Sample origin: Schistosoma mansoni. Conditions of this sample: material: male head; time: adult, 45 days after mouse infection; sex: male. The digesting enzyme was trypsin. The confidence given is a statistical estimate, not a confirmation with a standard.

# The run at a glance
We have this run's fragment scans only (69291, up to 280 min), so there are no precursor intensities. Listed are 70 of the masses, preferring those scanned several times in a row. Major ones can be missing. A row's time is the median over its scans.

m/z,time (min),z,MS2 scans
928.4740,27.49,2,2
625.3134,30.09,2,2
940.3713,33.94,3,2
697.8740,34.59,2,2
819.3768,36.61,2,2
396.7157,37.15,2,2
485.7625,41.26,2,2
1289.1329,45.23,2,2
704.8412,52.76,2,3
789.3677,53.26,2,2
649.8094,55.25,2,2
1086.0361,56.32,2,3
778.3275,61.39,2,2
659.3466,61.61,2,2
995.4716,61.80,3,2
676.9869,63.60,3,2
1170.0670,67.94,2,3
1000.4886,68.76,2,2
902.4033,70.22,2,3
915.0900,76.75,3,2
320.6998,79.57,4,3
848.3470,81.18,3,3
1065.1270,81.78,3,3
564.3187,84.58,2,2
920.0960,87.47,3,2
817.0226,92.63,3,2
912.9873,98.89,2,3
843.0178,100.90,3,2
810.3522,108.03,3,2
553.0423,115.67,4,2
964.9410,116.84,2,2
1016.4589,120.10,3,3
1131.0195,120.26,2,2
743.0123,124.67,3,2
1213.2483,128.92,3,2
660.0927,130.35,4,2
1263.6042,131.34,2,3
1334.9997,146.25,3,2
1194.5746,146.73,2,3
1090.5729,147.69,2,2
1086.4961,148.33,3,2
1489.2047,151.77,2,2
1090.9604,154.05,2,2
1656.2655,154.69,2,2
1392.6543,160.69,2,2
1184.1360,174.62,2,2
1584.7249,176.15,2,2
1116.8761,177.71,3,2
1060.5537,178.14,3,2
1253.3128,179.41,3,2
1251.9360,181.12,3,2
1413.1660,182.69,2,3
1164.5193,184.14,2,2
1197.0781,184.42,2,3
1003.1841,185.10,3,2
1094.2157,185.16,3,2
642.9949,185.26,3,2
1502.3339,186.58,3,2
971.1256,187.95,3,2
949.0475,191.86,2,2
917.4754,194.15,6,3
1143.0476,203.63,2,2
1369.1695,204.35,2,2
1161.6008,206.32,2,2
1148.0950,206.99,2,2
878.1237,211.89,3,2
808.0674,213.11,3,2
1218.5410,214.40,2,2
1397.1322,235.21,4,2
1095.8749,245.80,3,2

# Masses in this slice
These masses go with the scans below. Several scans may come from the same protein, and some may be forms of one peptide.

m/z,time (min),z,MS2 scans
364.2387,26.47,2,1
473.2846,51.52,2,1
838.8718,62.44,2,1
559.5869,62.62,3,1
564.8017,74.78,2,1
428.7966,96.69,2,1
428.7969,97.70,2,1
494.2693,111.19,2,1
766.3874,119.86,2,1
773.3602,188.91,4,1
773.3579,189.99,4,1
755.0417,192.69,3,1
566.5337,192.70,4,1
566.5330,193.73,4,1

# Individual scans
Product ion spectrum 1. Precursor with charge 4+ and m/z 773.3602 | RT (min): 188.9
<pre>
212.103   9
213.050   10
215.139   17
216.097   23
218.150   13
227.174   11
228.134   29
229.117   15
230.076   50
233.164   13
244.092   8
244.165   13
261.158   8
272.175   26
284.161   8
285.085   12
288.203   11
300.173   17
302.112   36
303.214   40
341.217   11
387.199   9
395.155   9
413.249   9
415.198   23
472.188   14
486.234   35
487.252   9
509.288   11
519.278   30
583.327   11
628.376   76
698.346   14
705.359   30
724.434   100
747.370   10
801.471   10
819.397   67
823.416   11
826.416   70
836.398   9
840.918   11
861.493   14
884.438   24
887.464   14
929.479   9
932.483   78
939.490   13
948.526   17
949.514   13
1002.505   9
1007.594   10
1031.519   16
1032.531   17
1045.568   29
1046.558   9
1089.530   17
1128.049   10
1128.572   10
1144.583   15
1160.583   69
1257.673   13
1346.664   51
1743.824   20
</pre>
Annotated peaks: [(724.434, "y(6)"), (861.493, "y(7) +H"), (948.526, "y(8) +S"), (747.370, "y(12) 2+"), (1743.824, "y(14) +YS"), (230.076, "b(2) +DN"), (213.050, "b(2)-NH3")]
Peptide matches:
#1 DNLSFPVC[+57.0215]DWLYSM[+15.9949]FNHSHPPLLER: 0.90

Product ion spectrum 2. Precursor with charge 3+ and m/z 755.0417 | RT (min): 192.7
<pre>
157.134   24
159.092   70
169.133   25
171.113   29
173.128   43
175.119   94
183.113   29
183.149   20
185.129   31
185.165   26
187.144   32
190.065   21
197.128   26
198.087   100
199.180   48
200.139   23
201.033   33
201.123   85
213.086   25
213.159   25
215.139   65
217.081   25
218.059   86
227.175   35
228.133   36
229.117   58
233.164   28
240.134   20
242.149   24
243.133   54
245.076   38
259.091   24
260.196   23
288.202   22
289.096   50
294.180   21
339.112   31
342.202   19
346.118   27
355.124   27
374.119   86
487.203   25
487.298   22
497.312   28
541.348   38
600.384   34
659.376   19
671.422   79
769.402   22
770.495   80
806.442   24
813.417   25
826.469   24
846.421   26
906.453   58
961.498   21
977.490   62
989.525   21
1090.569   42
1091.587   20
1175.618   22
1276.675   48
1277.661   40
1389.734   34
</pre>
Annotated peaks: [(769.402, "y(6)"), (906.453, "y(7) +H"), (977.490, "y(8) +A"), (1090.569, "y(9) +I"), (1276.675, "y(11) +SV"), (218.059, "b(2) +GC[+57.0215]"), (289.096, "b(3) +A"), (190.065, "a(2)"), (159.092, "imm(W)")]
Peptide matches:
#1 GC[+57.0215]AVDEEILSVIAHELGHWK: 0.90

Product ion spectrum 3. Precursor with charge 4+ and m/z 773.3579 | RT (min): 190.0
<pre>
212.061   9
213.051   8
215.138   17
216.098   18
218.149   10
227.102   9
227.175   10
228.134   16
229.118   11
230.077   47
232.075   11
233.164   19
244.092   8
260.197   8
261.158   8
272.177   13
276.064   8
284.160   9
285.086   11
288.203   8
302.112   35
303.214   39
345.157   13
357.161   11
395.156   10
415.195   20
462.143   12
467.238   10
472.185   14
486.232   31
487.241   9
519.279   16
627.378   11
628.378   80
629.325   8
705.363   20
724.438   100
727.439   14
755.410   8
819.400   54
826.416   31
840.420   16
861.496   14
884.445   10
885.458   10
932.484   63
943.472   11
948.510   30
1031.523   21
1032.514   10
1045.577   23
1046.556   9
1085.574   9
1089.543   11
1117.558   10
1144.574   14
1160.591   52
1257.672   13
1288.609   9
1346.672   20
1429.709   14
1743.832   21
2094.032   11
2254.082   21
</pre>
Same precursor as scan 1. The peaks in common include scan 1's b(2), y(6), y(7), y(8) and y(14).
Annotated peaks: [(627.378, "y(5)"), (724.438, "y(6) +P"), (861.496, "y(7) +H"), (948.510, "y(8) +S"), (1085.574, "y(9) +H"), (1346.672, "y(11) +FN"), (1743.832, "y(14) +YSM[+15.9949]"), (230.077, "b(2) +DN"), (213.051, "b(2)-NH3"), (357.161, "internal PVC[+57.0215]"), (415.195, "internal DWL"), (462.143, "internal C[+57.0215]DW"), (472.185, "internal PVC[+57.0215]D")]
Peptide matches:
#1 DNLSFPVC[+57.0215]DWLYSM[+15.9949]FNHSHPPLLER: 0.90

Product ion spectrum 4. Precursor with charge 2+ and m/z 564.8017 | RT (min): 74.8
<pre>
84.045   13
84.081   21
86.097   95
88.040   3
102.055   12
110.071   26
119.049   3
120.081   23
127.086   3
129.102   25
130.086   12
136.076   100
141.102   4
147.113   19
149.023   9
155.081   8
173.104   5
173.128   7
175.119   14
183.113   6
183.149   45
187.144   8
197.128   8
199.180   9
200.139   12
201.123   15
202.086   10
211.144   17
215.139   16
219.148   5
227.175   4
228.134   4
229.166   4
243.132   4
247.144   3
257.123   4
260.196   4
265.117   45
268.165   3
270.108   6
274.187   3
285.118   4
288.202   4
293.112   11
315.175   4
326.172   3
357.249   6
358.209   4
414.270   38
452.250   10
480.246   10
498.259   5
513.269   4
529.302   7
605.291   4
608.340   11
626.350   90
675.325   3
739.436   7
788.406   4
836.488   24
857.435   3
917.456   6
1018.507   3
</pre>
Annotated peaks: [(147.113, "y(1) +K"), (260.196, "y(2) +L"), (357.249, "y(3) +P"), (414.270, "y(4) +G"), (529.302, "y(5) +D"), (626.350, "y(6) +P"), (739.436, "y(7) +L"), (836.488, "y(8) +P"), (293.112, "b(2) +YE"), (129.102, "y(1)-H2O"), (130.086, "y(1)-NH3"), (608.340, "y(6)-H2O"), (265.117, "a(2)"), (127.086, "internal GP-CO"), (155.081, "internal GP"), (183.149, "internal PL-CO"), (211.144, "internal PL"), (268.165, "internal GPL"), (270.108, "internal PDG"), (326.172, "internal LPD"), (480.246, "internal PLPDG"), (84.045, "imm(E-H2O)"), (84.081, "imm(K-NH3)"), (86.097, "imm(L/I)"), (88.040, "imm(D)"), (102.055, "imm(E)"), (136.076, "imm(Y)")]
Peptide matches:
#1 YEPLPDGPLK: 0.99

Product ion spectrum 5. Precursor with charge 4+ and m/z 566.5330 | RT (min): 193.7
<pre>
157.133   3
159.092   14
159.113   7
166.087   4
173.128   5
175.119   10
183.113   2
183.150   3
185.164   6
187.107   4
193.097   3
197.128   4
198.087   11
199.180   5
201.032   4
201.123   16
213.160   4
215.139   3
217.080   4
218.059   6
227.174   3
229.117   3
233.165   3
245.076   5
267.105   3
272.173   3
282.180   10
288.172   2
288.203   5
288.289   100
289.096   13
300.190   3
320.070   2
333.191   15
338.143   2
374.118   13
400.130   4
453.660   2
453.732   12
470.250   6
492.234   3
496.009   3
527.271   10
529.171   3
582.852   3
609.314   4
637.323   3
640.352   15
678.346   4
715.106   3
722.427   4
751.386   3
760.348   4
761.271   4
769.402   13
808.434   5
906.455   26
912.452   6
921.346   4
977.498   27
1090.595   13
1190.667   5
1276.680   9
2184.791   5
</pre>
Same neutral mass as scan 2, at another charge. Recurring here: that scan's b(2), b(3), y(6), y(7), y(8) and y(11).
Annotated peaks: [(333.191, "y(2) +WK"), (470.250, "y(3) +H"), (527.271, "y(4) +G"), (640.352, "y(5) +L"), (769.402, "y(6) +E"), (906.455, "y(7) +H"), (453.732, "y(7) 2+"), (977.498, "y(8) +A"), (1276.680, "y(11) +SVI"), (218.059, "b(2) +GC[+57.0215]"), (289.096, "b(3) +A"), (761.271, "b(7)"), (751.386, "y(6)-H2O"), (282.180, "internal LSV-H2O"), (300.190, "internal LSV"), (338.143, "internal AHE"), (374.118, "internal DEE"), (159.092, "imm(W)")]
Peptide matches:
#1 GC[+57.0215]AVDEEILSVIAHELGHWK: 0.99

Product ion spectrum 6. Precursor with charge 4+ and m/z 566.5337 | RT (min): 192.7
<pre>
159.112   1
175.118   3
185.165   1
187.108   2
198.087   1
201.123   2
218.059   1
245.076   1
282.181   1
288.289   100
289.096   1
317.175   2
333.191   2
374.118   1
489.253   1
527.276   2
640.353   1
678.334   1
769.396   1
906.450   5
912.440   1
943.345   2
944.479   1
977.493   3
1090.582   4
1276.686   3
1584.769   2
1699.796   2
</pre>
The same neutral mass as scan 2, at another charge and at about the same time. Recurring here: scan 2's b(2), b(3), y(6), y(7), y(8), y(9) and y(11).
Annotated peaks: [(333.191, "y(2) +WK"), (527.276, "y(4) +GH"), (640.353, "y(5) +L"), (769.396, "y(6) +E"), (906.450, "y(7) +H"), (977.493, "y(8) +A"), (489.253, "y(8) 2+"), (1090.582, "y(9) +I"), (1276.686, "y(11) +SV"), (218.059, "b(2) +GC[+57.0215]"), (289.096, "b(3) +A")]
Peptide matches:
#1 GC[+57.0215]AVDEEILSVIAHELGHWK: 0.99

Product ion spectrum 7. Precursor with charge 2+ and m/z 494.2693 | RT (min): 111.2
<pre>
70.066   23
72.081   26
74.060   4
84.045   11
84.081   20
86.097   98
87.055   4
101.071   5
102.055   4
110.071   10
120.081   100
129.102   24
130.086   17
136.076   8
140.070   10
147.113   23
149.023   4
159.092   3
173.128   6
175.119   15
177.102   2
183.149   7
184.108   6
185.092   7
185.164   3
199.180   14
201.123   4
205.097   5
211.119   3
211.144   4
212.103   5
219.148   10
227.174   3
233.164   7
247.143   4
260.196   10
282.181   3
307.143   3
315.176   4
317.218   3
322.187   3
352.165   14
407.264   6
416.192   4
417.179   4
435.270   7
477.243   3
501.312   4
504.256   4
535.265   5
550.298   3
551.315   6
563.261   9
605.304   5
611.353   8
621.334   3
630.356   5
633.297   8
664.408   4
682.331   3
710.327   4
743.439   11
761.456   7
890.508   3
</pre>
Annotated peaks: [(147.113, "y(1) +K"), (260.196, "y(2) +I"), (407.264, "y(3) +F"), (611.353, "y(5) +GF"), (129.102, "y(1)-H2O"), (130.086, "y(1)-NH3"), (212.103, "b(2)-H2O"), (416.192, "b(4)-H2O"), (417.179, "b(4)-NH3"), (563.261, "b(5)-H2O"), (710.327, "b(6)-H2O"), (101.071, "a(1)"), (177.102, "internal FG-CO"), (205.097, "internal FG"), (352.165, "internal FGF"), (74.060, "imm(T)"), (84.045, "imm(Q-NH3)"), (84.081, "imm(K-NH3)"), (86.097, "imm(L/I)"), (120.081, "imm(F)")]
Peptide matches:
#1 QTFGFFIK: 0.99

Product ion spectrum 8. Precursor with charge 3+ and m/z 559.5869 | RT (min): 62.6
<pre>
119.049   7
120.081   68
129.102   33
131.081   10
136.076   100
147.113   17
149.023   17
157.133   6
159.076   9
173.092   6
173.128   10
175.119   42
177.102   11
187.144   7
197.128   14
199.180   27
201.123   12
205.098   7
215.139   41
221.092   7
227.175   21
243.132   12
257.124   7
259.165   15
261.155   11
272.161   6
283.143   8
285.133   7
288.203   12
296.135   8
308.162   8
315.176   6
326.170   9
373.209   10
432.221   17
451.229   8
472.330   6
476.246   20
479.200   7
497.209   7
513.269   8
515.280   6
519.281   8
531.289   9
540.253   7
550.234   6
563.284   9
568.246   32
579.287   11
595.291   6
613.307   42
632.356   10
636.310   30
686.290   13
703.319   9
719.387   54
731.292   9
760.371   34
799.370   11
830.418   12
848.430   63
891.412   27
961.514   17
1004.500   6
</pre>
Annotated peaks: [(147.113, "y(1) +K"), (261.155, "y(2) +N"), (131.081, "y(2) 2+"), (432.221, "y(4) +GN"), (579.287, "y(5) +F"), (636.310, "y(6) +G"), (799.370, "y(7) +Y"), (159.076, "b(2) +SA"), (296.135, "b(3) +H"), (497.209, "b(5) +SN"), (568.246, "b(6) +A"), (129.102, "y(1)-H2O"), (479.200, "b(5)-H2O"), (550.234, "b(6)-H2O"), (540.253, "a(6)"), (120.081, "imm(F)"), (136.076, "imm(Y)")]
Peptide matches:
#1 SAHSNAYFYGFGNNK: 0.99
Probable second peptide in the scan: LLMFHSVDR, 2+, precursor 559.29. Ions: y(1) 175.119, b(2) 227.175, y(4) 476.246, y(5) 613.307, y(6) 760.371, y(7) 891.412, y(8) 1004.500

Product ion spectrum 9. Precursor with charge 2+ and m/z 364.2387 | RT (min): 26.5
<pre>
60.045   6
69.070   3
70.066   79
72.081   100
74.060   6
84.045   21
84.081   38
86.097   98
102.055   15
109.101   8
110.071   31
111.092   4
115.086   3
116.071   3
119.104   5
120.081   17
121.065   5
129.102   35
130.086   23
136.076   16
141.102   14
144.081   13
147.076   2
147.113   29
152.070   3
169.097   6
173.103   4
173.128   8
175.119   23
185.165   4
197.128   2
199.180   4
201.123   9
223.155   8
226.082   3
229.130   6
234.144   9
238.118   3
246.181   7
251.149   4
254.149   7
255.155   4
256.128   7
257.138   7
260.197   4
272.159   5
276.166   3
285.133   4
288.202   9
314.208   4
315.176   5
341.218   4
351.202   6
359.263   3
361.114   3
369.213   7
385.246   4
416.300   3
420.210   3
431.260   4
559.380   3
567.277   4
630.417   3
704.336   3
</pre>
Annotated peaks: [(147.113, "y(1) +K"), (246.181, "y(2) +V"), (359.263, "y(3) +L"), (559.380, "y(5) +SI"), (630.417, "y(6) +A"), (169.097, "b(2) +PA"), (256.128, "b(3) +S"), (369.213, "b(4) +I"), (129.102, "y(1)-H2O"), (130.086, "y(1)-NH3"), (238.118, "b(3)-H2O"), (351.202, "b(4)-H2O"), (141.102, "a(2)"), (341.218, "a(4)"), (173.128, "internal SI-CO"), (201.123, "internal SI"), (254.149, "internal ASI-H2O"), (272.159, "internal ASI"), (314.208, "internal SIL"), (385.246, "internal ASIL"), (60.045, "imm(S)"), (70.066, "imm(P)"), (72.081, "imm(V)"), (84.081, "imm(K-NH3)"), (86.097, "imm(L/I)")]
Peptide matches:
#1 PASILVK: 0.80

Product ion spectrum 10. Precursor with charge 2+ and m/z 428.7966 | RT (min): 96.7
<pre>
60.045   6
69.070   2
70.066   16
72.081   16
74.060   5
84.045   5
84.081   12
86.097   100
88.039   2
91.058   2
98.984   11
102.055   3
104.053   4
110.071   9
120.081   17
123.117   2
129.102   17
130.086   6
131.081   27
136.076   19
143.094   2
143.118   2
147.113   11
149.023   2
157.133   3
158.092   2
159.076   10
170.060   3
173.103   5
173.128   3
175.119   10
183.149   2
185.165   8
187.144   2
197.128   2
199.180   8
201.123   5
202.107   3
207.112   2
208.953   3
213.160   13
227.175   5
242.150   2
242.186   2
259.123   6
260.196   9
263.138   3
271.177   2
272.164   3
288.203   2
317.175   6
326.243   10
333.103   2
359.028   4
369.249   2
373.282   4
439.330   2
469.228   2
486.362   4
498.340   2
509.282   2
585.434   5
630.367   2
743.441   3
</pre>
Annotated peaks: [(147.113, "y(1) +K"), (260.196, "y(2) +L"), (373.282, "y(3) +L"), (486.362, "y(4) +I"), (585.434, "y(5) +V"), (159.076, "b(2) +SA"), (272.164, "b(3) +L"), (129.102, "y(1)-H2O"), (130.086, "y(1)-NH3"), (242.186, "y(2)-H2O"), (60.045, "a(1)"), (131.081, "a(2)"), (185.165, "internal LV-CO"), (199.180, "internal IL-CO"), (213.160, "internal LV"), (227.175, "internal IL"), (326.243, "internal LVI"), (439.330, "internal LVIL"), (72.081, "imm(V)"), (84.081, "imm(K-NH3)"), (86.097, "imm(L/I)")]
Peptide matches:
#1 SALVILLK: 0.99

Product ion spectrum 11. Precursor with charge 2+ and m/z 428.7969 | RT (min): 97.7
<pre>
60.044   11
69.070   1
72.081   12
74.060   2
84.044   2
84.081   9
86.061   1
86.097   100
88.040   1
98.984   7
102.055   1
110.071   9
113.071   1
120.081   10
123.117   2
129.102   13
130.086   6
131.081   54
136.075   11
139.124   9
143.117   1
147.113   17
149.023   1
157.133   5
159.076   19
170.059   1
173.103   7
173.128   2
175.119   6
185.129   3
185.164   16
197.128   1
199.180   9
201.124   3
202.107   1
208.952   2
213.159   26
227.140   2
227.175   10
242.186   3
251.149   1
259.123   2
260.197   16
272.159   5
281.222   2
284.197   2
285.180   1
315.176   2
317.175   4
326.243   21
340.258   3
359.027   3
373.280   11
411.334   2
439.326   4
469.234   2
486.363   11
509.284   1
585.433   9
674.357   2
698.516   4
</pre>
The same precursor as scan 10. Shared peaks include that scan's b(2), b(3), y(1), y(2), y(3), y(4) and y(5).
Annotated peaks: [(147.113, "y(1) +K"), (260.197, "y(2) +L"), (373.280, "y(3) +L"), (486.363, "y(4) +I"), (585.433, "y(5) +V"), (698.516, "y(6) +L"), (159.076, "b(2) +SA"), (272.159, "b(3) +L"), (129.102, "y(1)-H2O"), (130.086, "y(1)-NH3"), (242.186, "y(2)-H2O"), (60.044, "a(1)"), (131.081, "a(2)"), (157.133, "internal AL-CO"), (185.129, "internal AL"), (185.164, "internal LV-CO"), (199.180, "internal IL-CO"), (213.159, "internal LV"), (227.175, "internal IL"), (284.197, "internal ALV"), (326.243, "internal LVI"), (340.258, "internal ILL"), (439.326, "internal LVIL"), (72.081, "imm(V)"), (84.081, "imm(K-NH3)"), (86.097, "imm(L/I)")]
Peptide matches:
#1 SALVILLK: 0.99

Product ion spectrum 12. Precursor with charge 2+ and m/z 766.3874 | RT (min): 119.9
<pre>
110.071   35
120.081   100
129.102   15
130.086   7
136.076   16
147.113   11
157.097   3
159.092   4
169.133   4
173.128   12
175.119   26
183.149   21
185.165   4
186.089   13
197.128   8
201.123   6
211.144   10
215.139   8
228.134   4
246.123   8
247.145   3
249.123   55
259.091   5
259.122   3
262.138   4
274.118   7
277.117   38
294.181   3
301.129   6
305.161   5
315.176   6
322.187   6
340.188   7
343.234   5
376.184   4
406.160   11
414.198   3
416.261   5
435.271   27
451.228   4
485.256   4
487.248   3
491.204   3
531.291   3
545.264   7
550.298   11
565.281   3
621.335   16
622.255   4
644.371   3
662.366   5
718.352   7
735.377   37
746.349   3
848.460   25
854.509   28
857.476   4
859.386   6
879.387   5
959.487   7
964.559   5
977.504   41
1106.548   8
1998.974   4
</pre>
Annotated peaks: [(147.113, "y(1) +K"), (262.138, "y(2) +D"), (376.184, "y(3) +N"), (491.204, "y(4) +D"), (622.255, "y(5) +M"), (879.387, "y(8) +ASV"), (201.123, "b(2) +TV"), (129.102, "y(1)-H2O"), (130.086, "y(1)-NH3"), (173.128, "a(2)")]
Peptide matches:
#1 TVPIELASVMDNDK: 0.90

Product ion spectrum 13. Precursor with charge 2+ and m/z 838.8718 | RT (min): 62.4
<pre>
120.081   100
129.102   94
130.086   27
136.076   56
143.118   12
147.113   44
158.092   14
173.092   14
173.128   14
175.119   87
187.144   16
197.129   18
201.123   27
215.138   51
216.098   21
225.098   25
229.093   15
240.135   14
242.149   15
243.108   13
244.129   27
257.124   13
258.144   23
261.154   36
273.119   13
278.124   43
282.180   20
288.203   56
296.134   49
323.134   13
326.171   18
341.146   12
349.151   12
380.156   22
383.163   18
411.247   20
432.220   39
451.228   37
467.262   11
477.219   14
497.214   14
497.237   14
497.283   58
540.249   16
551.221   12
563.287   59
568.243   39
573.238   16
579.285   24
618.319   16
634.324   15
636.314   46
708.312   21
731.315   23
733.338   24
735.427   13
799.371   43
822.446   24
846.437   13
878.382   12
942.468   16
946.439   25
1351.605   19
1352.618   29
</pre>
Same neutral mass as scan 8, at another charge and at about the same time. Recurring here: scan 8's b(5), b(6), y(1), y(2), y(4), y(5), y(6) and y(7).
Annotated peaks: [(147.113, "y(1) +K"), (261.154, "y(2) +N"), (432.220, "y(4) +GN"), (579.285, "y(5) +F"), (636.314, "y(6) +G"), (799.371, "y(7) +Y"), (946.439, "y(8) +F"), (296.134, "b(3) +SAH"), (383.163, "b(4) +S"), (497.214, "b(5) +N"), (568.243, "b(6) +A"), (731.315, "b(7) +Y"), (878.382, "b(8) +F"), (129.102, "y(1)-H2O"), (130.086, "y(1)-NH3"), (244.129, "y(2)-NH3"), (278.124, "b(3)-H2O"), (551.221, "b(6)-NH3"), (540.249, "a(6)"), (273.119, "internal SNA"), (349.151, "internal NAY"), (120.081, "imm(F)"), (136.076, "imm(Y)")]
Peptide matches:
#1 SAHSNAYFYGFGNNK: 0.99

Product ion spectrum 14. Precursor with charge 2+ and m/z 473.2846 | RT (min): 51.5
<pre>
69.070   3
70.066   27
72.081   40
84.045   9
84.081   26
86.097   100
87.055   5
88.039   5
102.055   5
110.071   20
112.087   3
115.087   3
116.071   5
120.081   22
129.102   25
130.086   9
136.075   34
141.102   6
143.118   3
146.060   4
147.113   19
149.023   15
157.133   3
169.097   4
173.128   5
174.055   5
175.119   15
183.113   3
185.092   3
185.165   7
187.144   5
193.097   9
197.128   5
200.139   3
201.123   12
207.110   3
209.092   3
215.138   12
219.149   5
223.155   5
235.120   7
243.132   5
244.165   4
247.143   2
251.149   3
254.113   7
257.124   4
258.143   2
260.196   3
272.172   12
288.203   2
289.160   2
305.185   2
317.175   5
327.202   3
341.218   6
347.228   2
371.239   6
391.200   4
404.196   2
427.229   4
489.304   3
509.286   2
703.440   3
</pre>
Annotated peaks: [(147.113, "y(1) +K"), (260.196, "y(2) +I"), (347.228, "y(3) +S"), (489.304, "y(5) +AA"), (703.440, "y(7) +TL"), (243.132, "b(2) +IE"), (129.102, "y(1)-H2O"), (130.086, "y(1)-NH3"), (201.123, "y(4)-NH3 2+"), (215.138, "a(2)"), (84.045, "imm(E-H2O)"), (84.081, "imm(K-NH3)"), (86.097, "imm(L/I)"), (102.055, "imm(E)")]
Peptide matches:
#1 IETLAASIK: 0.99

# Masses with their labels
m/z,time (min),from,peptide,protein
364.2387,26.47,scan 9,PASILVK (uncertain),-
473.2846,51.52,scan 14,IETLAASIK,CAAX prenyl protease (G4VC95)
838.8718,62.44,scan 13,SAHSNAYFYGFGNNK,CAAX prenyl protease (G4VC95)
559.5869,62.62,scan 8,SAHSNAYFYGFGNNK,CAAX prenyl protease (G4VC95)
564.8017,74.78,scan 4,YEPLPDGPLK,CAAX prenyl protease (G4VC95)
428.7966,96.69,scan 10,SALVILLK,CAAX prenyl protease (G4VC95)
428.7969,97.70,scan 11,SALVILLK,CAAX prenyl protease (G4VC95)
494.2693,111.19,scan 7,QTFGFFIK,CAAX prenyl protease (G4VC95)
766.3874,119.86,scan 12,TVPIELASVMDNDK,CAAX prenyl protease (G4VC95)
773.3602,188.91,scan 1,DNLSFPVC[+57.0215]DWLYSM[+15.9949]FNHSHPPLLER,CAAX prenyl protease (G4VC95)
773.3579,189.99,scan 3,DNLSFPVC[+57.0215]DWLYSM[+15.9949]FNHSHPPLLER,CAAX prenyl protease (G4VC95)
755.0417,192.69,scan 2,GC[+57.0215]AVDEEILSVIAHELGHWK,CAAX prenyl protease (G4VC95)
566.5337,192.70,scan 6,GC[+57.0215]AVDEEILSVIAHELGHWK,CAAX prenyl protease (G4VC95)
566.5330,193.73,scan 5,GC[+57.0215]AVDEEILSVIAHELGHWK,CAAX prenyl protease (G4VC95)

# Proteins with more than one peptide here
- Scans 1, 2, 3, 4, 5, 6, 7, 8, 10, 11, 12, 13 and 14: 8 peptides of CAAX prenyl protease (G4VC95). These scans cover residues 48-61, 168-175, 236-245, 248-256, 271-285, 319-338 and 431-463 of its 473 residues.